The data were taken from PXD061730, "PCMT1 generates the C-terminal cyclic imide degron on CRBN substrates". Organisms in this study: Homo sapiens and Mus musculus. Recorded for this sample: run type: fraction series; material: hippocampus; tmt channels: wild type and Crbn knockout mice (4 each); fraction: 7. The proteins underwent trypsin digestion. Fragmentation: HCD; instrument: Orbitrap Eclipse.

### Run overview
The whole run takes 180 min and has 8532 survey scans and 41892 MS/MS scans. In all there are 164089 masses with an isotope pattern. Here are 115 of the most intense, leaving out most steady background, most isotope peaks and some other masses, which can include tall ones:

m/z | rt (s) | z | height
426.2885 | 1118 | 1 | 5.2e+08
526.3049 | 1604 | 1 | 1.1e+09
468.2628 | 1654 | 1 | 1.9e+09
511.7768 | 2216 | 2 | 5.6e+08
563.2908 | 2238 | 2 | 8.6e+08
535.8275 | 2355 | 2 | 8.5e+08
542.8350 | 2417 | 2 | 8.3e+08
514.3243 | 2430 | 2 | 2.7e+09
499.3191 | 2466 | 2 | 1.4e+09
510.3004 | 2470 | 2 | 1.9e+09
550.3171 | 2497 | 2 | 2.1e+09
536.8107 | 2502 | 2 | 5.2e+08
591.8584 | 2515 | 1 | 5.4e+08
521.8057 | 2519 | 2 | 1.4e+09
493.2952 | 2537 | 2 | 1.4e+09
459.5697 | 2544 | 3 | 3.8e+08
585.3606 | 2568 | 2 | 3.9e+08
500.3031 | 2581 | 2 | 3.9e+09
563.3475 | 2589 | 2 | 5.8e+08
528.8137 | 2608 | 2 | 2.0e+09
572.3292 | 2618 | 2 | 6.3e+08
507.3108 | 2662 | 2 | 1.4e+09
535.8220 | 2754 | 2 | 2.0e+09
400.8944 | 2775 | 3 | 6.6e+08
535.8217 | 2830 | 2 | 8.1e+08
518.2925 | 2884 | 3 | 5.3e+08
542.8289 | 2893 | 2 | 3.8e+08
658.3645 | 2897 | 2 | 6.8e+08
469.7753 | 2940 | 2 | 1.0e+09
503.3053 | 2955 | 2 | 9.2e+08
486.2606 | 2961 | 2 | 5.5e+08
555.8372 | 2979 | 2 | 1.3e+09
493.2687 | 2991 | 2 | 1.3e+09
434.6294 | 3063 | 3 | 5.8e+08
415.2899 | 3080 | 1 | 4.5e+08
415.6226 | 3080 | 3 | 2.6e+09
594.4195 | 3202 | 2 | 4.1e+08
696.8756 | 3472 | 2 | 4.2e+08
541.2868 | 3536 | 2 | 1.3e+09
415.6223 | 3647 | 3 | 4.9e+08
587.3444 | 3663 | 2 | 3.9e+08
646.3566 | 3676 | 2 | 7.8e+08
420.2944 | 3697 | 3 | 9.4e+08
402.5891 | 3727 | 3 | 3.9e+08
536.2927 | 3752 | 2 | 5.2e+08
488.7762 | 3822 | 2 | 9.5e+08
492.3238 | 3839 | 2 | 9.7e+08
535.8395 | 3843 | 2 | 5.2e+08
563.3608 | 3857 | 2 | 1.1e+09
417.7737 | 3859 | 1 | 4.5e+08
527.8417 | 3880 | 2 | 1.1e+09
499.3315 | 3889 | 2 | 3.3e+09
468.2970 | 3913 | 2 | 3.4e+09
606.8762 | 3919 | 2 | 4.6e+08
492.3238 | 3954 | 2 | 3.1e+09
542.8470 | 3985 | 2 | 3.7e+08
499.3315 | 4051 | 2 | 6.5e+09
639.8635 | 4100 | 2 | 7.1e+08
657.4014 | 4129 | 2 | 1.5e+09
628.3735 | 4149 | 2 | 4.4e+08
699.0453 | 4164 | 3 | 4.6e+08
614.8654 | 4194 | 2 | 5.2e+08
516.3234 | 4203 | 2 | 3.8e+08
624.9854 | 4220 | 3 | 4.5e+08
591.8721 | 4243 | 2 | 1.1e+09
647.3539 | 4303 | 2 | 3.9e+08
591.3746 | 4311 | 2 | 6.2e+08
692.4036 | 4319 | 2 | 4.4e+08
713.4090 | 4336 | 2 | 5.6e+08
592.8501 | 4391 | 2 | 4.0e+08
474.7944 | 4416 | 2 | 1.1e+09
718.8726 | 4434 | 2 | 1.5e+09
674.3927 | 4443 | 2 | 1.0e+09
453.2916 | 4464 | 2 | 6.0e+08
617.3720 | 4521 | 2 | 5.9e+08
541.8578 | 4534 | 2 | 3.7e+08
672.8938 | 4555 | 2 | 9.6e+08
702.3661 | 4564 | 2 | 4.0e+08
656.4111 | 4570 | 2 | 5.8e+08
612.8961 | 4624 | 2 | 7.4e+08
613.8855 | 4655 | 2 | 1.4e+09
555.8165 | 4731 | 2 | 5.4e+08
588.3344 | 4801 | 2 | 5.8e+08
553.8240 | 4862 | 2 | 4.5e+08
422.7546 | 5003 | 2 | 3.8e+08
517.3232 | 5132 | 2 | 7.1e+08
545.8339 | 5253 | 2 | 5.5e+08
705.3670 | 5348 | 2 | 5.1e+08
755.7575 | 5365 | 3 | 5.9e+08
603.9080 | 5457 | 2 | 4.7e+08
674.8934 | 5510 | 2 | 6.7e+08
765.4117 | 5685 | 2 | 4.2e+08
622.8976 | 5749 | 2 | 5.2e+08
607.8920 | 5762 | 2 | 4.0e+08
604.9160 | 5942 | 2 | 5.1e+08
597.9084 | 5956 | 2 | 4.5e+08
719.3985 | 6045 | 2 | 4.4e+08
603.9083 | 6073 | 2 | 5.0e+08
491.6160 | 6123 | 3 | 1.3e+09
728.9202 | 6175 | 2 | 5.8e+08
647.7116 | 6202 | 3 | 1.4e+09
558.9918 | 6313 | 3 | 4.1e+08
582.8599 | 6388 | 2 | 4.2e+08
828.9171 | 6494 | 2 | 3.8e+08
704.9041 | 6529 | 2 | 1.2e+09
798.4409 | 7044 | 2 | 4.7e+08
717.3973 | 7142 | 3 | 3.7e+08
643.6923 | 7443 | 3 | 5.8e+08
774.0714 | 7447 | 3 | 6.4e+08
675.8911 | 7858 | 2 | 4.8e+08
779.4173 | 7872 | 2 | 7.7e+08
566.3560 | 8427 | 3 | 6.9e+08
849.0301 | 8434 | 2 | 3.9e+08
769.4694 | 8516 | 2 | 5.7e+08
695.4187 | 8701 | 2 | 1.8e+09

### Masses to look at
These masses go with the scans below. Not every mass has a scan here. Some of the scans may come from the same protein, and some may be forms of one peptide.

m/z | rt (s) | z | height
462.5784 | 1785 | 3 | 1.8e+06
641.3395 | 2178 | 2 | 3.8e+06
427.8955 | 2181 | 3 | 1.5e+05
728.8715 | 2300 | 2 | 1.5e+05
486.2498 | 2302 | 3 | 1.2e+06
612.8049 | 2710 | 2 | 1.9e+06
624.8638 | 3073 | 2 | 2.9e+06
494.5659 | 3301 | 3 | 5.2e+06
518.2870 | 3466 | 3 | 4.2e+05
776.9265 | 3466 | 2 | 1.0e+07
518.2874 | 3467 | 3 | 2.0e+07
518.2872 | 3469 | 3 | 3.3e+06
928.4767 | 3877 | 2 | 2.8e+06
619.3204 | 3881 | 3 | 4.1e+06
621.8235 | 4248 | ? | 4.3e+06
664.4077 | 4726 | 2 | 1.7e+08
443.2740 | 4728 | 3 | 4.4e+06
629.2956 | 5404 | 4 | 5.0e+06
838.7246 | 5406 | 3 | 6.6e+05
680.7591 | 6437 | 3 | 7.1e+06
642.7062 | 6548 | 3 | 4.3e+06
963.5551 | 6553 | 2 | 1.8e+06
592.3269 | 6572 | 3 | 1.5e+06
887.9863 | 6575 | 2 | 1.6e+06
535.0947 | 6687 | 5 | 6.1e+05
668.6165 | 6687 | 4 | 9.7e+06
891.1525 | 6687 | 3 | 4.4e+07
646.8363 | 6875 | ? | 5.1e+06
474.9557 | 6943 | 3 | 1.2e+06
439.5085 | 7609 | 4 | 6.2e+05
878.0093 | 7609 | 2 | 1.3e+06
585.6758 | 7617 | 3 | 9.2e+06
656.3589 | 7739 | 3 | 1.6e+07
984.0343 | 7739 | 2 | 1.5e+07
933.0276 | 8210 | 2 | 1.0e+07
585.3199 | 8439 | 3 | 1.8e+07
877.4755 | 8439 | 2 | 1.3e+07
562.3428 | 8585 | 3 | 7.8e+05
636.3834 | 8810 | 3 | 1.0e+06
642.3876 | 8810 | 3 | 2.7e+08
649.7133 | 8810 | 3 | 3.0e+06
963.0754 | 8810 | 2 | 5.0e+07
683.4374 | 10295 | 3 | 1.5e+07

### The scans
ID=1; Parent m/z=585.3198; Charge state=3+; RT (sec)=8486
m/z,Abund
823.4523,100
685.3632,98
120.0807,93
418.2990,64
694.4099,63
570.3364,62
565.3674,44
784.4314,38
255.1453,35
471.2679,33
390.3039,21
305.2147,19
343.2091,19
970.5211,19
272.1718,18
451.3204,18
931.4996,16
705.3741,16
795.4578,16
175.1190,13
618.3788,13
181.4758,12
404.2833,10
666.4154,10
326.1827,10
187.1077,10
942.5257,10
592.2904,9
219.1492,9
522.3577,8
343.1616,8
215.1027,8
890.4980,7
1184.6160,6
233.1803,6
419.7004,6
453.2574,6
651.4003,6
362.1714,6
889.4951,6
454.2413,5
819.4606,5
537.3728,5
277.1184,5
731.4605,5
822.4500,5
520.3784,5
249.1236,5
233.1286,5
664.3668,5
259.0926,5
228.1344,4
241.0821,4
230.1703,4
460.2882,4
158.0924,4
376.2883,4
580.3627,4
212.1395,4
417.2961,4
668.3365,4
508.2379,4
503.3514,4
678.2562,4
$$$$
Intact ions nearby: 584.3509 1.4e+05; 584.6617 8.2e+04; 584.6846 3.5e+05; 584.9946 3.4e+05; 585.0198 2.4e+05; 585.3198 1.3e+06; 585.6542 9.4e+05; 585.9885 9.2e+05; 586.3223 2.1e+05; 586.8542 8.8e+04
Fragment assignments: 120.0807 (F immonium); 158.0924 (y1-NH3+); 175.1190 (y1+); 187.1077 (int. VD-CO); 215.1027 (int. VD); 228.1344 (int. VQ); 241.0821 (int. EE-H2O); 249.1236 (int. FE-CO); 255.1453 (y2-NH3+); 259.0926 (int. EE); 272.1718 (y2+); 277.1184 (int. FE); 305.2147 (cleaved tag); 326.1827 (y3-NH3+); 343.1616 (int. DVQ); 343.2091 (y3+); 362.1714 (int. FVD); 390.3039 (a1+); 418.2990 (b1+); 453.2574 (y4-H2O+); 454.2413 (y4-NH3+); 471.2679 (y4+); 537.3728 (a2+); 565.3674 (b2+); 570.3364 (y5+); 666.4154 (a3+); 668.3365 (y6-NH3+); 685.3632 (y6+); 694.4099 (b3+); 784.4314 (y7+); 795.4578 (a4+); 823.4523 (b4+); 931.4996 (y8+); 942.5257 (a5+); 970.5211 (b5+); 1184.6160 (b7+)
Candidate sequences:
1. [+304.2071]-IFEEFVDVQAPR, probability 0.99

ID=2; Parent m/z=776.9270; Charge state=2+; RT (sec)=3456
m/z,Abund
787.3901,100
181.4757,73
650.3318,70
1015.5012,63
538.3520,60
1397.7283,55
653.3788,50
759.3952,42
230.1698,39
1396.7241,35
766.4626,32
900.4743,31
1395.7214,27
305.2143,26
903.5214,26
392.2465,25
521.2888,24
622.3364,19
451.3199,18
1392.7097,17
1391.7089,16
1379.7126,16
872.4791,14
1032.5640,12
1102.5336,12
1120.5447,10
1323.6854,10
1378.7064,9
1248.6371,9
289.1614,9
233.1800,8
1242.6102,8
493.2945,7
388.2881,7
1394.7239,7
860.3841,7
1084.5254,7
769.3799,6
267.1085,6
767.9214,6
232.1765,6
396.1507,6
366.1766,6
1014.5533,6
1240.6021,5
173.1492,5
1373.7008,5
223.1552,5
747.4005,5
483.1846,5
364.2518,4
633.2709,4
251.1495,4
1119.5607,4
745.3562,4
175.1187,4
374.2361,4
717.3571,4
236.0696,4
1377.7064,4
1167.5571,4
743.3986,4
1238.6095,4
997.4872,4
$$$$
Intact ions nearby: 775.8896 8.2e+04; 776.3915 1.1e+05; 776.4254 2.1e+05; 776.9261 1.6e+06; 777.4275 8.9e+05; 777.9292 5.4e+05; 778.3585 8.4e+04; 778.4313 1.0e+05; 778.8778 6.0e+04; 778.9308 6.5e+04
Fragment assignments: 223.1552 (int. HI-CO); 251.1495 (int. HI); 267.1085 (int. EH); 305.2143 (cleaved tag); 364.2518 (a1+); 366.1766 (int. HID); 392.2465 (b1+); 396.1507 (int. EEH); 451.3199 (y1+); 493.2945 (a2+); 521.2888 (b2+); 538.3520 (y2+); 622.3364 (a3+); 650.3318 (b3+); 653.3788 (y3+); 759.3952 (a4+); 766.4626 (y4+); 767.9214 (prec-H2O++); 769.3799 (b4-H2O+); 787.3901 (b4+); 872.4791 (a5+); 900.4743 (b5+); 903.5214 (y5+); 997.4872 (b6-H2O+); 1014.5533 (y6-H2O+); 1015.5012 (b6+); 1032.5640 (y6+); 1084.5254 (b7-H2O+); 1102.5336 (b7+)
Candidate sequences:
1. [+304.2071]-SEEHIDSK[+304.2071], probability 0.99

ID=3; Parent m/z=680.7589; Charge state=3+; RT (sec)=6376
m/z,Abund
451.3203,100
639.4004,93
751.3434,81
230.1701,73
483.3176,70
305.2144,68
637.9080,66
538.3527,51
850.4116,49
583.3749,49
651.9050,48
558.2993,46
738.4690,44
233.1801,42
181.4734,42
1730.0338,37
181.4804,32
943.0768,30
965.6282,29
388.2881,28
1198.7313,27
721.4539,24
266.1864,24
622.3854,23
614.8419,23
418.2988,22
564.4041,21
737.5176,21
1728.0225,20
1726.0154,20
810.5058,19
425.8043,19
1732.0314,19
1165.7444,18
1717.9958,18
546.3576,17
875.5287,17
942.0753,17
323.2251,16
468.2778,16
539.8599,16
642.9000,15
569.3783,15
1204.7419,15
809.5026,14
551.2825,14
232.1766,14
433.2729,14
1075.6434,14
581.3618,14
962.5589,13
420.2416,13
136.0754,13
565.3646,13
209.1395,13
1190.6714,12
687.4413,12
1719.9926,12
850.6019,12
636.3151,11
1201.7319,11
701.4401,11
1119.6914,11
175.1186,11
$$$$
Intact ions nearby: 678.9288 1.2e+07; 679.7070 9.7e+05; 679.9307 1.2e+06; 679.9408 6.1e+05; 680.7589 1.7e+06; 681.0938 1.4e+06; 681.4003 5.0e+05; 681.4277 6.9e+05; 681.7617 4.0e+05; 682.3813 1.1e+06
Fragment assignments: 305.2144 (cleaved tag); 425.8043 (b2++); 451.3203 (y1+); 483.3176 (b3++); 538.3527 (y2+); 539.8599 (b4++); 583.3749 (b5++); 639.4004 (y3+); 642.9000 (b6-H2O++); 651.9050 (b6++); 701.4401 (b7++); 737.5176 (b1+); 738.4690 (y4+); 850.6019 (b2+); 875.5287 (y5+); 962.5589 (y6+); 965.6282 (b3+); 1075.6434 (y7+); 1165.7444 (b5+); 1190.6714 (y8+)
Candidate sequences:
1. [+304.2071]-K[+304.2071]IDLSHVTSK[+304.2071], probability 0.99

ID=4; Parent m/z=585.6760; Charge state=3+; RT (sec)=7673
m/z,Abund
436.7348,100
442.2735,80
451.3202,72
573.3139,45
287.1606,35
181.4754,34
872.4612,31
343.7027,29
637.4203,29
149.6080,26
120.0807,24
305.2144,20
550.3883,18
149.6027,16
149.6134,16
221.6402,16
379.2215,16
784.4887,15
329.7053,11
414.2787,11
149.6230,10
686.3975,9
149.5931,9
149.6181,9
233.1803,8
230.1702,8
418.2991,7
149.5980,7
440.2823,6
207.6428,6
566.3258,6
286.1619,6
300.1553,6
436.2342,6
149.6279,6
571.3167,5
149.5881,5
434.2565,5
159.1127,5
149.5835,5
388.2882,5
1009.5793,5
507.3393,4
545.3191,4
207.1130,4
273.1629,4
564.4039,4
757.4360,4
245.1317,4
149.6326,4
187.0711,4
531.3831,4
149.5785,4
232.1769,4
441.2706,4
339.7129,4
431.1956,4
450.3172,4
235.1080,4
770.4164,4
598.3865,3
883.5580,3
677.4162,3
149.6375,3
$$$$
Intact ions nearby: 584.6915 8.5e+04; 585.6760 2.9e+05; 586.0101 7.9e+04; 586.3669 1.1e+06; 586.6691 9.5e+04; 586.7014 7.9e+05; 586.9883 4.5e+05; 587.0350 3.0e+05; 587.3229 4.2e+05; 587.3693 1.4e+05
Fragment assignments: 120.0807 (F immonium); 187.0711 (int. AD); 207.1130 (int. FS-CO); 221.6402 (b1++); 235.1080 (int. FS); 245.1317 (int. ML); 287.1606 (b2++); 300.1553 (int. LAD); 305.2144 (cleaved tag); 343.7027 (b3++); 379.2215 (b4++); 414.2787 (a1+); 431.1956 (int. MLAD); 436.7348 (b5++); 442.2735 (b1+); 451.3202 (y1+); 545.3191 (a2+); 550.3883 (y2+); 573.3139 (b2+); 637.4203 (y3+); 686.3975 (b3+); 757.4360 (b4+); 784.4887 (y4+); 872.4612 (b5+); 883.5580 (y5+)
Candidate sequences:
1. [+304.2071]-HMLADVFSVK[+304.2071], probability 0.99

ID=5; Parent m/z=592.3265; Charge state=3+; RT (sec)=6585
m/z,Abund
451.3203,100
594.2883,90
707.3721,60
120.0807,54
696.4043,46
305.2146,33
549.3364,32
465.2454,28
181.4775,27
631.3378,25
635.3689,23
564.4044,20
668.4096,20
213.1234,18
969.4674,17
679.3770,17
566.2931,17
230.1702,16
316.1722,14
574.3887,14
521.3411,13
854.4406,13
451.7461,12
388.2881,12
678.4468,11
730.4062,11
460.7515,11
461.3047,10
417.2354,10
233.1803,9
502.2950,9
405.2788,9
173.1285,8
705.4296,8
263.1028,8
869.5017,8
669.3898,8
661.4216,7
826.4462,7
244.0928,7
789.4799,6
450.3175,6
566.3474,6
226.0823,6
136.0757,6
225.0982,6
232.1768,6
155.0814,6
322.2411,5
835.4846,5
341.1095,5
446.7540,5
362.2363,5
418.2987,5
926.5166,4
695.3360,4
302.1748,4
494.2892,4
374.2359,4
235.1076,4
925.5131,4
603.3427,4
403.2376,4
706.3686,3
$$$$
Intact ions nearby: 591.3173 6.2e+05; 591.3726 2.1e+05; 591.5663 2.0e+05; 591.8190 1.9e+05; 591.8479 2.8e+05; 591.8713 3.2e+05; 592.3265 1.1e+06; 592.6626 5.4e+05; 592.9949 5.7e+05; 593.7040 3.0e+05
Fragment assignments: 120.0807 (F immonium); 235.1076 (int. FD-CO); 244.0928 (int. DQ); 263.1028 (int. FD); 305.2146 (cleaved tag); 451.3203 (y1+); 465.2454 (b1+); 564.4044 (y2+); 566.2931 (a2+); 594.2883 (b2+); 661.4216 (y3-NH3+); 678.4468 (y3+); 679.3770 (a3+); 707.3721 (b3+); 789.4799 (y4-NH3+); 826.4462 (a4+); 854.4406 (b4+); 969.4674 (b5+)
Candidate sequences:
1. [+304.2071]-C[+57.0215]ELFDQNLK[+304.2071], probability 0.99

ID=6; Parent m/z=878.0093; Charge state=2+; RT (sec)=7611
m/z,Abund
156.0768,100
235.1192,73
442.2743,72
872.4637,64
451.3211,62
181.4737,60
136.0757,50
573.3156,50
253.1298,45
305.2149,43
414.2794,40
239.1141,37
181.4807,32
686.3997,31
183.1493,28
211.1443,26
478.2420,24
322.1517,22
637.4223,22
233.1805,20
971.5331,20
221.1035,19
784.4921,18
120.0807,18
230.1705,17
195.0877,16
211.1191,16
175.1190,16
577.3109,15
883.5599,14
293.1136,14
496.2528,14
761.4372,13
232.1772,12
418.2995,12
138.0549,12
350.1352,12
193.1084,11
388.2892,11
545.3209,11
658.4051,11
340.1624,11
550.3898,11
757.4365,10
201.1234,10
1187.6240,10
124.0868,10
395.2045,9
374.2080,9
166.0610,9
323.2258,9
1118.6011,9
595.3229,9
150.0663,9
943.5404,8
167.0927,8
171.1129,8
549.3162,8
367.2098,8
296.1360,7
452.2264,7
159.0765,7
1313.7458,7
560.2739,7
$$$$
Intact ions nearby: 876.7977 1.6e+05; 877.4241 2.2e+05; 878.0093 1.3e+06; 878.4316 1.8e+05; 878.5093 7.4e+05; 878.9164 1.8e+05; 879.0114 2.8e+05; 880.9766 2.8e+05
Same neutral mass as scan 4, in a different charge state. Shared peaks include scan 4's b3+, b4+, b5+, y1+, y2+, y3+, y4+ and y5+.
Fragment assignments: 120.0807 (F immonium); 305.2149 (cleaved tag); 414.2794 (a1+); 442.2743 (b1+); 451.3211 (y1+); 545.3209 (a2+); 550.3898 (y2+); 573.3156 (b2+); 637.4223 (y3+); 658.4051 (a3+); 686.3997 (b3+); 757.4365 (b4+); 784.4921 (y4+); 872.4637 (b5+); 883.5599 (y5+); 943.5404 (a6+); 971.5331 (b6+); 1118.6011 (b7+); 1187.6240 (b8-H2O+); 1313.7458 (y9+)
Candidate sequences:
1. [+304.2071]-HMLADVFSVK[+304.2071], probability 0.99

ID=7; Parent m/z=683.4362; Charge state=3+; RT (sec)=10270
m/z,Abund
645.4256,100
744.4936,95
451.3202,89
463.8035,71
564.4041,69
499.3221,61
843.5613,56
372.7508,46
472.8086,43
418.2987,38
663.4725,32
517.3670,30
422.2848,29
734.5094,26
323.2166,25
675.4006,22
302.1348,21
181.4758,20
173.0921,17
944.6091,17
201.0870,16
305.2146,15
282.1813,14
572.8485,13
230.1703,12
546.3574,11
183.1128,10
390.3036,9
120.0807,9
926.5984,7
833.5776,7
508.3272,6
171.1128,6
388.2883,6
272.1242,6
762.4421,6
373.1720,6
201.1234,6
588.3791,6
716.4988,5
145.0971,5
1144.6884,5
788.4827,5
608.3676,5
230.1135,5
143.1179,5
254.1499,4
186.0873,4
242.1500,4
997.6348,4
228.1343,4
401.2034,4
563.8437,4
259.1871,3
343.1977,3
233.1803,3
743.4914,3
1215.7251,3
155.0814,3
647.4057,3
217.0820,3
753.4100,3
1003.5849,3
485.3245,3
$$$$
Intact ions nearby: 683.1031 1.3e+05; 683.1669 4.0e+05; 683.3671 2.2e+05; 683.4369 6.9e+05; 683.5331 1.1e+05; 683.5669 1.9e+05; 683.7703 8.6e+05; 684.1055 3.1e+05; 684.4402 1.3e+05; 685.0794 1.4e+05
Fragment assignments: 143.1179 (int. AV-CO); 145.0971 (int. TA-CO); 155.0814 (int. TA-H2O); 171.1128 (int. AV); 173.0921 (int. TA); 183.1128 (int. VT-H2O); 201.0870 (int. AE); 201.1234 (int. VT); 228.1343 (int. VQ); 242.1500 (int. AVA); 272.1242 (int. AEA); 302.1348 (int. TAE); 305.2146 (cleaved tag); 373.1720 (int. TAEA); 390.3036 (a1+); 401.2034 (int. VTAE); 418.2987 (b1+); 451.3202 (y1+); 508.3272 (y7-H2O++); 517.3670 (b2+); 564.4041 (y2+); 645.4256 (b3+); 663.4725 (y3+); 716.4988 (y4-H2O+); 734.5094 (y4+); 744.4936 (b4+); 833.5776 (y5+); 843.5613 (b5+); 926.5984 (b6-H2O+); 944.6091 (b6+); 997.6348 (b7-H2O+); 1144.6884 (b8+); 1215.7251 (b9+)
Candidate sequences:
1. [+304.2071]-IVQVVTAEAVAVLK[+304.2071], probability 0.99

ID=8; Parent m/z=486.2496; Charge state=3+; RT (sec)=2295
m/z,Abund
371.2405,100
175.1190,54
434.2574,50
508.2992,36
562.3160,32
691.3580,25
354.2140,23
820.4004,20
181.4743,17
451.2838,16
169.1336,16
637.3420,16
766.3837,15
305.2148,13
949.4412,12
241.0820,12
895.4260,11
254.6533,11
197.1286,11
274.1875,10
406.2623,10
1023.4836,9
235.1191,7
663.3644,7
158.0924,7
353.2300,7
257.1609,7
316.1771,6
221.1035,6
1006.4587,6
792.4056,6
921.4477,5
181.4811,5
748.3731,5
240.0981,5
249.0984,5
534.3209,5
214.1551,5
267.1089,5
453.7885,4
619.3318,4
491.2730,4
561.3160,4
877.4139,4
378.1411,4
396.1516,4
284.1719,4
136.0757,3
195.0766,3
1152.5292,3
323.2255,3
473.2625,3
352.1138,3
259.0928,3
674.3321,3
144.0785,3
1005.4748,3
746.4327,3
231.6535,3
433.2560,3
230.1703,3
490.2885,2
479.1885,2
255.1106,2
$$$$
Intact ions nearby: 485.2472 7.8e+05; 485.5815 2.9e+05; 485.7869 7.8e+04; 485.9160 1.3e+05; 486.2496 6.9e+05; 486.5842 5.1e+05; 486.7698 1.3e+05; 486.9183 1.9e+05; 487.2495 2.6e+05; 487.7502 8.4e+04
Fragment assignments: 158.0924 (y1-NH3+); 169.1336 (int. PV-CO); 175.1190 (y1+); 197.1286 (int. PV); 235.1191 (int. HP); 241.0820 (int. EE-H2O); 249.0984 (int. EH-H2O); 254.6533 (y4++); 257.1609 (y2-NH3+); 259.0928 (int. EE); 267.1089 (int. EH); 274.1875 (y2+); 305.2148 (cleaved tag); 353.2300 (y3-H2O+); 354.2140 (y3-NH3+); 371.2405 (y3+); 378.1411 (int. EEH-H2O); 396.1516 (int. EEH); 406.2623 (a1+); 434.2574 (b1+); 490.2885 (y4-H2O+); 491.2730 (y4-NH3+); 508.2992 (y4+); 534.3209 (a2+); 562.3160 (b2+); 619.3318 (y5-H2O+); 637.3420 (y5+); 663.3644 (a3+); 674.3321 (b3-NH3+); 691.3580 (b3+); 748.3731 (y6-H2O+); 766.3837 (y6+); 792.4056 (a4+); 820.4004 (b4+); 877.4139 (y7-H2O+); 895.4260 (y7+); 921.4477 (a5+); 949.4412 (b5+); 1005.4748 (y8-H2O+); 1006.4587 (y8-NH3+); 1023.4836 (y8+)
Candidate sequences:
1. [+304.2071]-EQEEEHPVR, probability 0.99

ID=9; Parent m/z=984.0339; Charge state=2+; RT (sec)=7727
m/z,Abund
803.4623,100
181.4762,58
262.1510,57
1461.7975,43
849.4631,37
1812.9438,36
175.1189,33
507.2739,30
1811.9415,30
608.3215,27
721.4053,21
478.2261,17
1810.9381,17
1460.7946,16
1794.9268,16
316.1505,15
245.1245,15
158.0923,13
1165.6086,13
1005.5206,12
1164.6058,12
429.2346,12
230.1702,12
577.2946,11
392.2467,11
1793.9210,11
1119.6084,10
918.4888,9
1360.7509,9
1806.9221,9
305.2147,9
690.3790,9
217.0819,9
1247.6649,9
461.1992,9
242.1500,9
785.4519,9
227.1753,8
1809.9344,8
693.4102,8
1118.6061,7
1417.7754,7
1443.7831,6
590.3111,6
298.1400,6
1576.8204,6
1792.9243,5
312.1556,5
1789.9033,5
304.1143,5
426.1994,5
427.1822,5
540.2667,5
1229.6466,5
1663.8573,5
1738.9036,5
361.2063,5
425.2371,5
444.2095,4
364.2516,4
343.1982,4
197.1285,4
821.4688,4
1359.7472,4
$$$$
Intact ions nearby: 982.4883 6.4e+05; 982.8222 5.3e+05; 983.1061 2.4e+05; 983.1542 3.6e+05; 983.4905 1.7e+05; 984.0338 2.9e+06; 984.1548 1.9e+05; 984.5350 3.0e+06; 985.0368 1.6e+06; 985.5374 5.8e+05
Fragment assignments: 158.0923 (y1-NH3+); 175.1189 (y1+); 217.0819 (int. DT); 227.1753 (int. LL); 242.1500 (int. LQ); 245.1245 (y2-NH3+); 262.1510 (y2+); 298.1400 (int. ISD-H2O); 304.1143 (int. SES); 305.2147 (cleaved tag); 316.1505 (int. ISD); 343.1982 (int. TLQ); 364.2516 (a1+); 392.2467 (b1+); 429.2346 (int. ISDL); 444.2095 (int. QISD); 461.1992 (y4-NH3+); 478.2261 (y4+); 507.2739 (b2+); 577.2946 (y5+); 590.3111 (b3-H2O+); 608.3215 (b3+); 690.3790 (y6+); 693.4102 (a4+); 721.4053 (b4+); 785.4519 (y7-H2O+); 803.4623 (y7+); 821.4688 (a5+); 849.4631 (b5+); 918.4888 (y8+); 1005.5206 (y9+); 1118.6061 (y10+); 1119.6084 (y10+ isotope); 1164.6058 (b8+); 1165.6086 (b8+ isotope); 1229.6466 (y11-NH3+); 1359.7472 (y12+); 1460.7946 (y13+)
Candidate sequences:
1. [+304.2071]-SDTLQISDLLVSESR, probability 0.99

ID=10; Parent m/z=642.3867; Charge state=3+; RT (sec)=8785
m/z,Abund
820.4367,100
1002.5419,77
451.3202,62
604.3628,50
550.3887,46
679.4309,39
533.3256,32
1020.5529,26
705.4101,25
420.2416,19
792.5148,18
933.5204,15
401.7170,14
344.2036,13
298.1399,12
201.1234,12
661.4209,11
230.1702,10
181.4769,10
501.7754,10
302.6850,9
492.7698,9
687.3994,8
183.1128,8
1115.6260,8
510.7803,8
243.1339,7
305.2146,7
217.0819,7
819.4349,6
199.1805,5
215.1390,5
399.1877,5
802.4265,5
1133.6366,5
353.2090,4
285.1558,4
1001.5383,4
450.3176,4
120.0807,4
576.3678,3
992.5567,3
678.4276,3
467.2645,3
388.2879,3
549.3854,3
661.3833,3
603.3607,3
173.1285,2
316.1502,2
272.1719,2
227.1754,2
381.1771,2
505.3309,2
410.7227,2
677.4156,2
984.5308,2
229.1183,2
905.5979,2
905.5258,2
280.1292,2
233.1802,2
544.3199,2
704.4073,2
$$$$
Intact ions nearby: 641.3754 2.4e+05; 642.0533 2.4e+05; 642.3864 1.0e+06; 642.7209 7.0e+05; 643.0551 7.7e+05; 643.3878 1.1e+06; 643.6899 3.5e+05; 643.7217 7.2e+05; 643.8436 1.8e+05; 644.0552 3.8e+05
Fragment assignments: 173.1285 (int. LS-CO); 183.1128 (int. LS-H2O); 199.1805 (int. LI-CO); 201.1234 (int. LS); 215.1390 (int. IE-CO); 217.0819 (int. TD); 227.1754 (int. LI); 229.1183 (int. DL); 243.1339 (int. IE); 298.1399 (int. DLS-H2O); 305.2146 (cleaved tag); 316.1502 (int. DLS); 420.2416 (b1+); 451.3202 (y1+); 505.3309 (a2+); 533.3256 (b2+); 550.3887 (y2+); 576.3678 (a3+); 604.3628 (b3+); 661.4209 (y3-H2O+); 677.4156 (a4+); 679.4309 (y3+); 687.3994 (b4-H2O+); 705.4101 (b4+); 792.5148 (y4+); 802.4265 (b5-H2O+); 820.4367 (b5+); 905.5258 (a6+); 905.5979 (y5+); 933.5204 (b6+); 992.5567 (a7+); 1002.5419 (b7-H2O+); 1020.5529 (b7+); 1115.6260 (b8-H2O+); 1133.6366 (b8+)
Candidate sequences:
1. [+304.2071]-DLATDLSLIEVK[+304.2071], probability 0.99

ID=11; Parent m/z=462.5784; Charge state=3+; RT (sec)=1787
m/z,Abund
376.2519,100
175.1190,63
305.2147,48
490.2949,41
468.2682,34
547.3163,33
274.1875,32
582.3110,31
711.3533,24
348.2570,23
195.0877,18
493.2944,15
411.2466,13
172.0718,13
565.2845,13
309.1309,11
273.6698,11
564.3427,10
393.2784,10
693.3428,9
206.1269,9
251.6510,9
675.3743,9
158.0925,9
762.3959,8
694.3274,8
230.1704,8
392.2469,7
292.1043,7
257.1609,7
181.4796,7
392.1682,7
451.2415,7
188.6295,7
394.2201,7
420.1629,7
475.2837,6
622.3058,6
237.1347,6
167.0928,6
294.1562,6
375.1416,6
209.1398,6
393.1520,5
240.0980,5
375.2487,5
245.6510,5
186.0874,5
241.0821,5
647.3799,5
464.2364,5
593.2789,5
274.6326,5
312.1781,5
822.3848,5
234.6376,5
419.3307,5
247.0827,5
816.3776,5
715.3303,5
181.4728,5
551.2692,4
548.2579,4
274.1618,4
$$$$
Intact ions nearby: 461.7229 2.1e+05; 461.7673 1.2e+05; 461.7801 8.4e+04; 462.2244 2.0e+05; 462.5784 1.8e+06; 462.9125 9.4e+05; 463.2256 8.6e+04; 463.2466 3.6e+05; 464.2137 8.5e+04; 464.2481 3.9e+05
Fragment assignments: 158.0925 (y1-NH3+); 167.0928 (int. GH-CO); 172.0718 (int. NG); 175.1190 (y1+); 186.0874 (int. GQ); 195.0877 (int. GH); 206.1269 (y3++); 209.1398 (int. HV-CO); 234.6376 (y4++); 237.1347 (int. HV); 257.1609 (y2-NH3+); 274.1875 (y2+); 294.1562 (int. GHV); 305.2147 (cleaved tag); 309.1309 (int. NGH); 348.2570 (a1+); 376.2519 (b1+); 394.2201 (y3-NH3+); 411.2466 (y3+); 451.2415 (y4-NH3+); 468.2682 (y4+); 490.2949 (b2+); 547.3163 (b3+); 548.2579 (b8-NH3++); 565.2845 (y5-NH3+); 582.3110 (y5+); 647.3799 (a4+); 675.3743 (b4+); 693.3428 (y6-H2O+); 694.3274 (y6-NH3+); 711.3533 (y6+); 822.3848 (y7-NH3+)
Candidate sequences:
1. [+304.2071]-ANGQENGHVR, probability 0.99

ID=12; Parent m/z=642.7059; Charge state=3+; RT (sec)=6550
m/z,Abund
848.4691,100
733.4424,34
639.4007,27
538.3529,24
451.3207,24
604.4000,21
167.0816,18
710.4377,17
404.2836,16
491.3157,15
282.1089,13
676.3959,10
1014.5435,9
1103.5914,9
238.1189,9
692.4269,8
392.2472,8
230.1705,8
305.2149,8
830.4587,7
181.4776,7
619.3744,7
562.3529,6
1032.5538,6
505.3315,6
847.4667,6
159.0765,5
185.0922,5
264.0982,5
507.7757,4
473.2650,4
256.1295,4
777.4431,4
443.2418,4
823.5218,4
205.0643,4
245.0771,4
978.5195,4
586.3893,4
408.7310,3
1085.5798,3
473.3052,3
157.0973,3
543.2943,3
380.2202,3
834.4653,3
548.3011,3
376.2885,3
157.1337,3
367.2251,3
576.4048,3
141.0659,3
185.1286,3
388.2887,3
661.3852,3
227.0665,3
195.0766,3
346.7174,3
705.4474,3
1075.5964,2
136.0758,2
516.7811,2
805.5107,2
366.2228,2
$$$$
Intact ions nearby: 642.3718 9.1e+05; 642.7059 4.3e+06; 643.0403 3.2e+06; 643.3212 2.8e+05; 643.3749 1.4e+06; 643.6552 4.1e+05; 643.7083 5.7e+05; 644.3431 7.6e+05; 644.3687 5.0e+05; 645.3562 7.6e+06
Fragment assignments: 141.0659 (int. SA-H2O); 157.0973 (int. PS-CO); 157.1337 (int. AL-CO); 159.0765 (int. SA); 167.0816 (int. PS-H2O); 185.0922 (int. PS); 185.1286 (int. AL); 238.1189 (int. PSA-H2O); 245.0771 (int. Q[+0.9840]D); 256.1295 (int. PSA); 305.2149 (cleaved tag); 346.7174 (y4-H2O++); 376.2885 (a1+); 404.2836 (b1+); 451.3207 (y1+); 473.3052 (b2-H2O+); 491.3157 (b2+); 538.3529 (y2+); 576.4048 (a3+); 586.3893 (b3-H2O+); 604.4000 (b3+); 639.4007 (y3+); 692.4269 (y4-H2O+); 705.4474 (a4+); 710.4377 (y4+); 733.4424 (b4+); 805.5107 (y5-H2O+); 823.5218 (y5+); 830.4587 (b5-H2O+); 848.4691 (b5+); 1014.5435 (b7-H2O+); 1032.5538 (b7+); 1075.5964 (a8+); 1085.5798 (b8-H2O+); 1103.5914 (b8+)
Candidate sequences:
1. [+304.2071]-VSLQ[+0.9840]DPSALATSK[+304.2071], probability 0.99

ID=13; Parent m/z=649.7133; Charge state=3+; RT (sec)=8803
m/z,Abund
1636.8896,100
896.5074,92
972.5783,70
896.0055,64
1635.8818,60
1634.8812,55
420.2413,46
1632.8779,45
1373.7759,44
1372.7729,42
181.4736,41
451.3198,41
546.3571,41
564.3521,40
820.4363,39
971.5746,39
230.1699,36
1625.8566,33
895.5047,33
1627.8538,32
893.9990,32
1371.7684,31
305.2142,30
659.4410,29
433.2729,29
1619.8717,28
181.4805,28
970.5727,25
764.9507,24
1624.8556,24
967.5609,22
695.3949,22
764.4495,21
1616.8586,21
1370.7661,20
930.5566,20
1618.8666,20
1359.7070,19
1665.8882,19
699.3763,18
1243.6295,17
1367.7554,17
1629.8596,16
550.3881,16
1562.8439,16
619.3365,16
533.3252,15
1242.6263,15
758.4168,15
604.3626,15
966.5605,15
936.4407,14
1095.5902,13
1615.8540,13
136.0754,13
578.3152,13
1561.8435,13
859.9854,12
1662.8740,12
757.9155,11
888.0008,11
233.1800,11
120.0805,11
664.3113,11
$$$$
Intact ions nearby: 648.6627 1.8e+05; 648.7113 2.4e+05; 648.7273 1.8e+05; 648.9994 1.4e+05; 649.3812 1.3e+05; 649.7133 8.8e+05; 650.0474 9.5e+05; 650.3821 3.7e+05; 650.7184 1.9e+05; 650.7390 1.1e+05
Fragment assignments: 305.2142 (cleaved tag); 420.2413 (b1+); 451.3198 (y1+); 533.3252 (b2+); 550.3881 (y2+); 564.3521 (y7++); 604.3626 (b3+); 764.4495 (y11++); 764.9507 (y11++ isotope); 820.4363 (b5+)
Candidate sequences:
1. [+304.2071]-DLATDLSLIEVK[+304.2071] with a sodium ion in place of a proton (+21.982 Da) (unlocalised), probability 0.40
2. anything else, probability 0.60

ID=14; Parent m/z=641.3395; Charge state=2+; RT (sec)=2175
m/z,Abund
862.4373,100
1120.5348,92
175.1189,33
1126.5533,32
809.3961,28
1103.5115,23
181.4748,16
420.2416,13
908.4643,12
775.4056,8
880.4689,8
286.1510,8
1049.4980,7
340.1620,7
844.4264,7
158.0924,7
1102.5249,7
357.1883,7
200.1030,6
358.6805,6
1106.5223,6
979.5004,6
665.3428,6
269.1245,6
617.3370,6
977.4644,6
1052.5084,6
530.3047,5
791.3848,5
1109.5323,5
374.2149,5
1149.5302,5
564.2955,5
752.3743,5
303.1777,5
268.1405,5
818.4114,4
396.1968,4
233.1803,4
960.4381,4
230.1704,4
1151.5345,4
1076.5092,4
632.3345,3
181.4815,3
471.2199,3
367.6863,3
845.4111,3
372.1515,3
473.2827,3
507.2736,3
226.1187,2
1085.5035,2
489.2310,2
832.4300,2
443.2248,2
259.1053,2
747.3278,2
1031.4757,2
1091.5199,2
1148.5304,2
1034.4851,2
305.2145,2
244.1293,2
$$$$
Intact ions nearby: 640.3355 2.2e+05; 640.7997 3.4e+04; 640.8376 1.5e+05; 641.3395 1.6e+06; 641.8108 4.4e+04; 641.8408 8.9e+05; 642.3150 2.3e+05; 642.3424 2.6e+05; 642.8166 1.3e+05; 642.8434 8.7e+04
Fragment assignments: 158.0924 (y1-NH3+); 175.1189 (y1+); 200.1030 (int. AQ); 226.1187 (int. SGV-H2O); 244.1293 (int. SGV); 286.1510 (y2-NH3+); 303.1777 (y2+); 305.2145 (cleaved tag); 357.1883 (y3-NH3+); 374.2149 (y3+); 420.2416 (b1+); 473.2827 (y4+); 507.2736 (b2+); 530.3047 (y5+); 564.2955 (b3+); 617.3370 (y6+); 632.3345 (prec-H2O++); 665.3428 (b4+); 752.3743 (b5+); 775.4056 (y8+); 791.3848 (b6-H2O+); 809.3961 (b6+); 844.4264 (y9-H2O+); 845.4111 (y9-NH3+); 862.4373 (y9+); 880.4689 (a7+); 908.4643 (b7+); 979.5004 (b8+)
Candidate sequences:
1. [+304.2071]-DSGTSGVAQR, probability 0.99

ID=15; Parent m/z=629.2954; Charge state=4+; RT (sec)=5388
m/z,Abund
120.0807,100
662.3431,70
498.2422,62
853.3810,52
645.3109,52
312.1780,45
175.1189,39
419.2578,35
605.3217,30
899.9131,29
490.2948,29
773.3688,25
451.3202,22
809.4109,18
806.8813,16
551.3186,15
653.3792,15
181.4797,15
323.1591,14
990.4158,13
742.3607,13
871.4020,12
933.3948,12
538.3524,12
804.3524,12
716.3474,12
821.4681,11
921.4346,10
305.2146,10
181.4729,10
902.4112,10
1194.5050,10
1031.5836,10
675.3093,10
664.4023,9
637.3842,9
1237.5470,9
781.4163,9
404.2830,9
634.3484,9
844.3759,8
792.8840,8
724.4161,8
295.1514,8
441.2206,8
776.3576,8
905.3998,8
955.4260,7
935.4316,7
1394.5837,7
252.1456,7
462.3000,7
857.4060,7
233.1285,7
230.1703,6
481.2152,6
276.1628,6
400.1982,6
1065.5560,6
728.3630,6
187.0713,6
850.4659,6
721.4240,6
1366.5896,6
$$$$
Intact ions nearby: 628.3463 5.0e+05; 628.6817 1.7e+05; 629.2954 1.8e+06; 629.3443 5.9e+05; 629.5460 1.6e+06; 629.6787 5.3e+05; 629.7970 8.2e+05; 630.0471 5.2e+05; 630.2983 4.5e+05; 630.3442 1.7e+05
Fragment assignments: 120.0807 (F immonium); 175.1189 (y1+); 187.0713 (int. AN[+0.9840]); 295.1514 (y2-NH3+); 305.2146 (cleaved tag); 312.1780 (y2+); 323.1591 (y5++); 419.2578 (b1+); 441.2206 (y3+); 462.3000 (a2+); 481.2152 (y4-NH3+); 490.2948 (b2+); 498.2422 (y4+); 605.3217 (b3+); 634.3484 (a4+); 645.3109 (y5+); 662.3431 (b4+); 675.3093 (int. PYREE); 716.3474 (y6+); 742.3607 (b10++); 773.3688 (y7+); 781.4163 (a5+); 804.3524 (int. PYREEE); 806.8813 (b11++); 809.4109 (b5+); 844.3759 (y14-H2O++); 853.3810 (y14++); 871.4020 (b12++); 899.9131 (b13++); 902.4112 (y8+); 935.4316 (b14++); 955.4260 (y16++)
Candidate sequences:
1. [+304.2071]-NAN[+0.9840]GFPYREEEEGAFGEHR, probability 0.99

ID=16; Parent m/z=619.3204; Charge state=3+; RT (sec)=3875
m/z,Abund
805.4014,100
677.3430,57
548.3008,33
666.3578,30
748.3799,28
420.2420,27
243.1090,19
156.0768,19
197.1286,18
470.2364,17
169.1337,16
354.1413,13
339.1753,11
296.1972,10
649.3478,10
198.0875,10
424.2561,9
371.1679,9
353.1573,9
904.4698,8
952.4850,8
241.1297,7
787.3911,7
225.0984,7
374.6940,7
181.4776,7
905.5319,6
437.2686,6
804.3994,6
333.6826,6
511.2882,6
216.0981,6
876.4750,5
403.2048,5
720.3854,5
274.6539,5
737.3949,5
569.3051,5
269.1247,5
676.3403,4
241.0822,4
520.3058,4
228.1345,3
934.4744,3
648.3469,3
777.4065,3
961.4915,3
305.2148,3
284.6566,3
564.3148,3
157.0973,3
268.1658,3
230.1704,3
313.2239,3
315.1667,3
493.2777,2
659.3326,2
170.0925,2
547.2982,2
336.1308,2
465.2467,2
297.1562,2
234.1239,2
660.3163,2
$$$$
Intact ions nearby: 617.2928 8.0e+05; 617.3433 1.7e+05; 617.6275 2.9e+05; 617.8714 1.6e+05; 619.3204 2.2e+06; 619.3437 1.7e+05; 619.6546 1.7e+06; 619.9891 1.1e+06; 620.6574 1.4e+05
Fragment assignments: 156.0768 (y1+); 157.0973 (int. GV); 169.1337 (int. PV-CO); 197.1286 (int. PV); 198.0875 (int. QS-H2O); 216.0981 (int. QS); 225.0984 (y2-H2O+); 228.1345 (int. VQ); 243.1090 (y2+); 268.1658 (int. APV); 296.1972 (int. PVV); 297.1562 (int. VQS-H2O); 305.2148 (cleaved tag); 315.1667 (int. VQS); 333.6826 (y6++); 353.1573 (y3-H2O+); 354.1413 (y3-NH3+); 371.1679 (y3+); 420.2420 (b1+); 424.2561 (int. PVVQ); 470.2364 (y4+); 511.2882 (int. PVVQS); 520.3058 (a2+); 548.3008 (b2+); 569.3051 (y5+); 648.3469 (y6-H2O+); 649.3478 (a3+); 659.3326 (b3-H2O+); 660.3163 (b3-NH3+); 666.3578 (y6+); 677.3430 (b3+); 720.3854 (a4+); 737.3949 (y7+); 748.3799 (b4+); 777.4065 (a5+); 787.3911 (b5-H2O+); 805.4014 (b5+); 876.4750 (a6+); 904.4698 (b6+); 934.4744 (y10-H2O+); 952.4850 (y10+); 961.4915 (b7+)
Candidate sequences:
1. [+304.2071]-DQEAGVGGTAPVVQSH, probability 0.99

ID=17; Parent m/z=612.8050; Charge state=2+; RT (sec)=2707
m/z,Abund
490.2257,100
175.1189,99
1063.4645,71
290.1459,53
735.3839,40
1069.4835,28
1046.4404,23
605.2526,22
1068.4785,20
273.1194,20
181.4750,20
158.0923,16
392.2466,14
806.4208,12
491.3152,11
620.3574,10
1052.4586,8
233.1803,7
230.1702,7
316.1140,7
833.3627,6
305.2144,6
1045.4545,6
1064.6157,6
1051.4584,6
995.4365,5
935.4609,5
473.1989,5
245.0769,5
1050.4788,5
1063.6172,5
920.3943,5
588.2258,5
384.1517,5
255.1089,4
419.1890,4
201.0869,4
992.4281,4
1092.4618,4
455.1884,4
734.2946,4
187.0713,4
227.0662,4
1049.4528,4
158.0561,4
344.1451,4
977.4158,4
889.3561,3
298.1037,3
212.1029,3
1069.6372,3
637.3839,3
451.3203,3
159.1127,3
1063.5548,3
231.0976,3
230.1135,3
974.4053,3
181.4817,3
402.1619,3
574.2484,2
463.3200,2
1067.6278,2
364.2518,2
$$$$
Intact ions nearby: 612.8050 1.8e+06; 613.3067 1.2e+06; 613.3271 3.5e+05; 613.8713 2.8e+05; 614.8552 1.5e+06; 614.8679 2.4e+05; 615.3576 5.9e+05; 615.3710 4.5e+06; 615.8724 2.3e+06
Fragment assignments: 158.0923 (y1-NH3+); 175.1189 (y1+); 187.0713 (int. DA); 201.0869 (int. AE); 227.0662 (int. ED-H2O); 245.0769 (int. ED); 273.1194 (y2-NH3+); 290.1459 (y2+); 298.1037 (int. EDA-H2O); 305.2144 (cleaved tag); 316.1140 (int. EDA); 344.1451 (int. VED); 364.2518 (a1+); 392.2466 (b1+); 402.1619 (y3-NH3+); 419.1890 (y3+); 463.3200 (a2+); 473.1989 (y4-NH3+); 490.2257 (y4+); 491.3152 (b2+); 588.2258 (y5-NH3+); 605.2526 (y5+); 620.3574 (b3+); 734.2946 (y6+); 735.3839 (b4+); 806.4208 (b5+); 833.3627 (y7+); 935.4609 (b6+)
Candidate sequences:
1. [+304.2071]-SVEDAEDR, probability 0.99

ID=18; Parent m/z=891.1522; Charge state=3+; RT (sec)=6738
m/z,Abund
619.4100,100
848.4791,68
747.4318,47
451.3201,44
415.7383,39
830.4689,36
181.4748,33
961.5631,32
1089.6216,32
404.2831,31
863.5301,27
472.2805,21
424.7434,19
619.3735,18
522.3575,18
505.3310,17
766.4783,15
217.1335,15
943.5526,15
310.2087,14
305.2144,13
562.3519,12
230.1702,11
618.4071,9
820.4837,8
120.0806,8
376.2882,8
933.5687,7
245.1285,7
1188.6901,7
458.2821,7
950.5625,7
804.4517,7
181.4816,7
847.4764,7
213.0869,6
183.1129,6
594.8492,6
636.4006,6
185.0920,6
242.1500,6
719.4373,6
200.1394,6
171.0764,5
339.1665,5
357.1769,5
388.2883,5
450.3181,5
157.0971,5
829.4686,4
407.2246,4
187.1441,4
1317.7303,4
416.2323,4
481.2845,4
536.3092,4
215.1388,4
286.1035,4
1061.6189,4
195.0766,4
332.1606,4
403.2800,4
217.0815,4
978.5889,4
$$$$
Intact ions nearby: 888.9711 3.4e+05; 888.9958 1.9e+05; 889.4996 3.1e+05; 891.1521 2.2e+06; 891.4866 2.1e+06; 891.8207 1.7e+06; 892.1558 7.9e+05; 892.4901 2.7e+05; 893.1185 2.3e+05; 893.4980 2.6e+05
Fragment assignments: 120.0806 (F immonium); 157.0971 (int. SP-CO); 185.0920 (int. SP); 187.1441 (int. TI-CO); 215.1388 (int. TI); 217.0815 (int. SE); 217.1335 (int. PF-CO); 242.1500 (int. IQ); 245.1285 (int. PF); 305.2144 (cleaved tag); 310.2087 (y3++); 332.1606 (int. SPF); 339.1665 (int. QVE-H2O); 357.1769 (int. QVE); 376.2882 (a1+); 404.2831 (b1+); 451.3201 (y1+); 505.3310 (b2+); 522.3575 (y2+); 562.3519 (b3+); 619.3735 (b4+); 619.4100 (y3+); 719.4373 (a5+); 747.4318 (b5+); 766.4783 (y4+); 820.4837 (a6+); 830.4689 (b6-H2O+); 848.4791 (b6+); 863.5301 (y5+); 933.5687 (a7+); 943.5526 (b7-H2O+); 950.5625 (y6+); 961.5631 (b7+); 1089.6216 (b8+); 1188.6901 (b9+); 1317.7303 (b10+)
Candidate sequences:
1. [+304.2071]-VTGGQTIQVETSSESPFPAK[+304.2071], probability 0.99

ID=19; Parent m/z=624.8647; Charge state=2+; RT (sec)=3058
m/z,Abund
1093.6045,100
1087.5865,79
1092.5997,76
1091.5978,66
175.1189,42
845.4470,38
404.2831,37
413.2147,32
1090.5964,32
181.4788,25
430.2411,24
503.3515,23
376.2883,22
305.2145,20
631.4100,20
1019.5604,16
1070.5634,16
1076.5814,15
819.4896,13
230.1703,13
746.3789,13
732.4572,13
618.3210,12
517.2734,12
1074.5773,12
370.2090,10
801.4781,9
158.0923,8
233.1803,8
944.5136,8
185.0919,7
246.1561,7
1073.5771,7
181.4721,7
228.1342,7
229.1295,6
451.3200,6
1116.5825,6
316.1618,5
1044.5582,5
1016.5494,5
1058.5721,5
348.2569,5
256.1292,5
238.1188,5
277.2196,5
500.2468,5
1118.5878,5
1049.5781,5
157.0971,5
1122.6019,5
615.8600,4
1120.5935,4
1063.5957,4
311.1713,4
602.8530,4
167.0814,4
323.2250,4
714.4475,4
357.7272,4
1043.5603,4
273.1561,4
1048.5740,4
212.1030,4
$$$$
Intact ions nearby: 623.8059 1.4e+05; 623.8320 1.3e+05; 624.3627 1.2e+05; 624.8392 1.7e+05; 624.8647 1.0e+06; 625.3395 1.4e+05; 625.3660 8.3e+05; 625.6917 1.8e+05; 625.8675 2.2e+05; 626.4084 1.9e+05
Fragment assignments: 158.0923 (y1-NH3+); 175.1189 (y1+); 229.1295 (y2-NH3+); 238.1188 (int. PSA-H2O); 246.1561 (y2+); 256.1292 (int. PSA); 305.2145 (cleaved tag); 316.1618 (y3-NH3+); 376.2883 (a1+); 404.2831 (b1+); 413.2147 (y4-NH3+); 430.2411 (y4+); 500.2468 (y5-NH3+); 503.3515 (b2+); 517.2734 (y5+); 615.8600 (prec-H2O++); 618.3210 (y6+); 631.4100 (b3+); 714.4475 (b4-H2O+); 732.4572 (b4+); 746.3789 (y7+); 801.4781 (b5-H2O+); 819.4896 (b5+); 845.4470 (y8+)
Candidate sequences:
1. [+304.2071]-VVQTSPSAR, probability 0.99

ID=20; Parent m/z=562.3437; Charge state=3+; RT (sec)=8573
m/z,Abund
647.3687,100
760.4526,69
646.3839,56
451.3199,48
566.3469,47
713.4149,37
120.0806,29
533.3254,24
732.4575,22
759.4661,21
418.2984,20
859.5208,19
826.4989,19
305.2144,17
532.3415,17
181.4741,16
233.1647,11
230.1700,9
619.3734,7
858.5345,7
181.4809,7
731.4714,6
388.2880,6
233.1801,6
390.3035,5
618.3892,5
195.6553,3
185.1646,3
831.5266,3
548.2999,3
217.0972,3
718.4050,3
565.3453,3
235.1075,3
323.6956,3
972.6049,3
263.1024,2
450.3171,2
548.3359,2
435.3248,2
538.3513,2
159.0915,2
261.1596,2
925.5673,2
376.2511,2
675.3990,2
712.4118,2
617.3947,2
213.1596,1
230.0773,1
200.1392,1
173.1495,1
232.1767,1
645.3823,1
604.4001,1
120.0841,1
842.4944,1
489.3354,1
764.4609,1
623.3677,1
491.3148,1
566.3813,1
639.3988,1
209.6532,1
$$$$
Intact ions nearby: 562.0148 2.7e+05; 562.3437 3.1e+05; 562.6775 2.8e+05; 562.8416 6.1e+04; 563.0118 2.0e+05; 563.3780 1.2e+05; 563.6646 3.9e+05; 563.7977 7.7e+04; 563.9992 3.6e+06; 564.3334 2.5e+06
Fragment assignments: 120.0806 (F immonium); 185.1646 (int. LV-CO); 213.1596 (int. LV); 230.0773 (int. N[+0.9840]N); 233.1647 (int. LF-CO); 235.1075 (int. FD-CO); 261.1596 (int. LF); 263.1024 (int. FD); 305.2144 (cleaved tag); 390.3035 (a1+); 418.2984 (b1+); 451.3199 (y1+); 533.3254 (b2+); 548.3359 (y2-H2O+); 566.3469 (y2+); 619.3734 (a3+); 647.3687 (b3+); 713.4149 (y3+); 732.4575 (a4+); 760.4526 (b4+); 826.4989 (y4+); 831.5266 (a5+); 842.4944 (b5-NH3+); 859.5208 (b5+); 925.5673 (y5+); 972.6049 (b6+)
Candidate sequences:
1. [+304.2071]-LN[+0.9840]NLVLFDK[+304.2071], probability 0.45
2. [+304.2071]-LNN[+0.9840]LVLFDK[+304.2071], probability 0.45
The site of the modification is ambiguous.

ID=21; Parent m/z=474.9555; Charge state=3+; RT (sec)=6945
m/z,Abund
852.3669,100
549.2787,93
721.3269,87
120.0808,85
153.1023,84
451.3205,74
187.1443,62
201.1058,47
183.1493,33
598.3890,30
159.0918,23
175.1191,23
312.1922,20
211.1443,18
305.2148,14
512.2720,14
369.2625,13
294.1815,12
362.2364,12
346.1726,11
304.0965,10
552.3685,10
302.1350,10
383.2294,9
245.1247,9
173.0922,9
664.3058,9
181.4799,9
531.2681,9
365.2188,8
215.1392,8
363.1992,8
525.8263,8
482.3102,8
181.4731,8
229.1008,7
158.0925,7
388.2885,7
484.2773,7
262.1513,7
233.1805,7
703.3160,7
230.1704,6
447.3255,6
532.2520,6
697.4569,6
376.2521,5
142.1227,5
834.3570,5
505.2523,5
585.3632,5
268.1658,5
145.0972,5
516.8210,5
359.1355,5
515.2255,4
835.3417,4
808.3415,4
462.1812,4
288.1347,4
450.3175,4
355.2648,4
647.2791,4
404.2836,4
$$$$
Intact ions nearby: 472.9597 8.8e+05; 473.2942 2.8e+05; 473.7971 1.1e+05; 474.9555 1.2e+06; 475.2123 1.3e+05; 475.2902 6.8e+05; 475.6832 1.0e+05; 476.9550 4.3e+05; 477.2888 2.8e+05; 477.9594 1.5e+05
Fragment assignments: no ion series assigned
Candidate sequences: no reliable match

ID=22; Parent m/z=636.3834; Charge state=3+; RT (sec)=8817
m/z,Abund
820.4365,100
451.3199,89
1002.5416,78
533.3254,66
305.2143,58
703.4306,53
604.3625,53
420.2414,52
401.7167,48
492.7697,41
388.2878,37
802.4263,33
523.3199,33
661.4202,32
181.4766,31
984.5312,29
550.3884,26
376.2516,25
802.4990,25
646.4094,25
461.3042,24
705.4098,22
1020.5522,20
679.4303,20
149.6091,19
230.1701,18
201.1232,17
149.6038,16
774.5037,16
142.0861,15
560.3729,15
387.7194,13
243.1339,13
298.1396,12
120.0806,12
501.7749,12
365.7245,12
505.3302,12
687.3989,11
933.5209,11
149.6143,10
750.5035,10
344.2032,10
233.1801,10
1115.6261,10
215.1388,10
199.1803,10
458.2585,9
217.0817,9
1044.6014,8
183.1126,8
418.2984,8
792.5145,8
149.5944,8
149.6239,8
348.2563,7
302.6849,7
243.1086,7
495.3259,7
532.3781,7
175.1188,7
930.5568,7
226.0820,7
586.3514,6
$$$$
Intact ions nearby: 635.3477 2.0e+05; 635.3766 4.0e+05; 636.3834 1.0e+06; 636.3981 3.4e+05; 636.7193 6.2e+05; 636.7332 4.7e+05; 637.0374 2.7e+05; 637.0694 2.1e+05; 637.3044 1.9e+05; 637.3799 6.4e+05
Fragment assignments: no ion series assigned
Candidate sequences: no peptide assigned

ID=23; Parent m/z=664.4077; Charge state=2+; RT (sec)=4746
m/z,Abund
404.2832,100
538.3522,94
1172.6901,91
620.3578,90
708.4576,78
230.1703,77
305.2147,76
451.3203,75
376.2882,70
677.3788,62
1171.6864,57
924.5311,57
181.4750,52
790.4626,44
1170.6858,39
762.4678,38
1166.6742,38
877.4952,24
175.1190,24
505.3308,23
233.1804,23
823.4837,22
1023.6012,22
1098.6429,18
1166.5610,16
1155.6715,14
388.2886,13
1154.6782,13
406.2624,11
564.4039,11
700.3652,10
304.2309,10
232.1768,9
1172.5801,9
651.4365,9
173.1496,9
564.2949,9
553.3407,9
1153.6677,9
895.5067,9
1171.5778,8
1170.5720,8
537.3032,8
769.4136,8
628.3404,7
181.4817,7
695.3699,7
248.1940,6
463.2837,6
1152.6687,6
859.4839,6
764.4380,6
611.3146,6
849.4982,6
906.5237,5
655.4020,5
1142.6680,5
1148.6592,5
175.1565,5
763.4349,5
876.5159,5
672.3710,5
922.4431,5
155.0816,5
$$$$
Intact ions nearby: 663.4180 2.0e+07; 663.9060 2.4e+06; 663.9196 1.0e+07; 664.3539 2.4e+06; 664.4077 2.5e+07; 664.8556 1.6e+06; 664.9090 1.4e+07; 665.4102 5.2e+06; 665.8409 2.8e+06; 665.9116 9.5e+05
Fragment assignments: 305.2147 (cleaved tag); 376.2882 (a1+); 404.2832 (b1+); 451.3203 (y1+); 505.3308 (b2+); 538.3522 (y2+); 620.3578 (b3+); 651.4365 (y3+); 655.4020 (prec-H2O++); 677.3788 (b4+); 708.4576 (y4+); 762.4678 (a5+); 790.4626 (b5+); 823.4837 (y5+); 849.4982 (a6+); 859.4839 (b6-H2O+); 877.4952 (b6+); 906.5237 (y6-H2O+); 924.5311 (y6+)
Candidate sequences:
1. [+304.2071]-VTDGISK[+304.2071], probability 0.99

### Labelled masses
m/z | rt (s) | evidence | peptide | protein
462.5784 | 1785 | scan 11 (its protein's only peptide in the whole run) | [+304.2071]-ANGQENGHVR | Marcksl1 (rests on one peptide)
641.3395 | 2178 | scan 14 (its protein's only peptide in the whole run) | [+304.2071]-DSGTSGVAQR | Stn1 (rests on one peptide)
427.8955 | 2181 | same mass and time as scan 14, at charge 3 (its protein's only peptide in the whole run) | [+304.2071]-DSGTSGVAQR | Stn1 (rests on one peptide)
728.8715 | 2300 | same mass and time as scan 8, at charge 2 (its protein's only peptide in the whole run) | [+304.2071]-EQEEEHPVR | Bfar (rests on one peptide)
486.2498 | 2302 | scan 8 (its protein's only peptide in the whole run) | [+304.2071]-EQEEEHPVR | Bfar (rests on one peptide)
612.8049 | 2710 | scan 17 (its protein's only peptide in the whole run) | [+304.2071]-SVEDAEDR | Sppl2a (rests on one peptide)
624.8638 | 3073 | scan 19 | [+304.2071]-VVQTSPSAR | Cep170b
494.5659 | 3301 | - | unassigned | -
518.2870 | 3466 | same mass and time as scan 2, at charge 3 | [+304.2071]-SEEHIDSK[+304.2071] | Map2
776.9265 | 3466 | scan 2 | [+304.2071]-SEEHIDSK[+304.2071] | Map2
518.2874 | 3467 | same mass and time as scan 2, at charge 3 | [+304.2071]-SEEHIDSK[+304.2071] | Map2
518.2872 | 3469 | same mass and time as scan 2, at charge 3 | [+304.2071]-SEEHIDSK[+304.2071] | Map2
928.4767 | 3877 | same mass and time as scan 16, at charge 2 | [+304.2071]-DQEAGVGGTAPVVQSH | Cep170b
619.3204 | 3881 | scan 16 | [+304.2071]-DQEAGVGGTAPVVQSH | Cep170b
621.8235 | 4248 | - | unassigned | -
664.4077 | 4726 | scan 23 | [+304.2071]-VTDGISK[+304.2071] | Map2
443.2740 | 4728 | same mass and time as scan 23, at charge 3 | [+304.2071]-VTDGISK[+304.2071] | Map2
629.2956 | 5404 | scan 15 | [+304.2071]-NAN[+0.9840]GFPYREEEEGAFGEHR | Map2
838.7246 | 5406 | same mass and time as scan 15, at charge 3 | [+304.2071]-NAN[+0.9840]GFPYREEEEGAFGEHR | Map2
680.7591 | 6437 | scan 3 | [+304.2071]-K[+304.2071]IDLSHVTSK[+304.2071] | Map2
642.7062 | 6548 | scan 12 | [+304.2071]-VSLQ[+0.9840]DPSALATSK[+304.2071] | Map2
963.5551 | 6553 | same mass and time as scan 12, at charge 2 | [+304.2071]-VSLQ[+0.9840]DPSALATSK[+304.2071] | Map2
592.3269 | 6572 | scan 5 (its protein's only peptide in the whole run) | [+304.2071]-C[+57.0215]ELFDQNLK[+304.2071] | Trappc4 (rests on one peptide)
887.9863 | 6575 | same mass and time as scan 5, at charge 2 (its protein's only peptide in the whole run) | [+304.2071]-C[+57.0215]ELFDQNLK[+304.2071] | Trappc4 (rests on one peptide)
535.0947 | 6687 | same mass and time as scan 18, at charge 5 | [+304.2071]-VTGGQTIQVETSSESPFPAK[+304.2071] | Map2
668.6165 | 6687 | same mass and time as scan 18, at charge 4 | [+304.2071]-VTGGQTIQVETSSESPFPAK[+304.2071] | Map2
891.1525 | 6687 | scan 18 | [+304.2071]-VTGGQTIQVETSSESPFPAK[+304.2071] | Map2
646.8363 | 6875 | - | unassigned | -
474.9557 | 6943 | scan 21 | unassigned | -
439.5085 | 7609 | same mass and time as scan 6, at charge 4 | [+304.2071]-HMLADVFSVK[+304.2071] | Tsnax
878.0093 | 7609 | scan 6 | [+304.2071]-HMLADVFSVK[+304.2071] | Tsnax
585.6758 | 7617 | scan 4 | [+304.2071]-HMLADVFSVK[+304.2071] | Tsnax
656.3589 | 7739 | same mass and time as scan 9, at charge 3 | [+304.2071]-SDTLQISDLLVSESR | Map2
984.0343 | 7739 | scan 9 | [+304.2071]-SDTLQISDLLVSESR | Map2
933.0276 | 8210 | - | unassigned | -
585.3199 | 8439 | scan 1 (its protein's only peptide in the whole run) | [+304.2071]-IFEEFVDVQAPR | Rgs8 (rests on one peptide)
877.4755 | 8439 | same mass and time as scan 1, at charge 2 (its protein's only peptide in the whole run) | [+304.2071]-IFEEFVDVQAPR | Rgs8 (rests on one peptide)
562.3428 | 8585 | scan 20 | [+304.2071]-LN[+0.9840]NLVLFDK[+304.2071] (site uncertain) | Rps25
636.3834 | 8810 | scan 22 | unassigned | -
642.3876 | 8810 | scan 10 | [+304.2071]-DLATDLSLIEVK[+304.2071] | Map2
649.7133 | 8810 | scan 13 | [+304.2071]-DLATDLSLIEVK[+304.2071], carrying a sodium ion in place of a proton (+21.982 Da) at an undetermined site (only a guess) | Map2, if the peptide is right
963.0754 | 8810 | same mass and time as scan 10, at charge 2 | [+304.2071]-DLATDLSLIEVK[+304.2071] | Map2
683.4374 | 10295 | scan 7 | [+304.2071]-IVQVVTAEAVAVLK[+304.2071] | Map2

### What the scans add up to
- Scans 2, 3, 7, 9, 10, 12, 15, 18 and 23: 9 peptides of Microtubule-associated protein 2 (Map2, P20357). These scans cover residues 44-62, 94-107, 350-362, 776-795, 909-920, 969-976, 1258-1272, 1532-1538 and 1699-1708 of its 1828 residues. Scan 13 may belong here too.
- Scans 16 and 19: 2 peptides of Centrosomal protein of 170 kDa protein B (Cep170b, Q80U49). These scans cover residues 251-266 and 815-823 of its 1574 residues.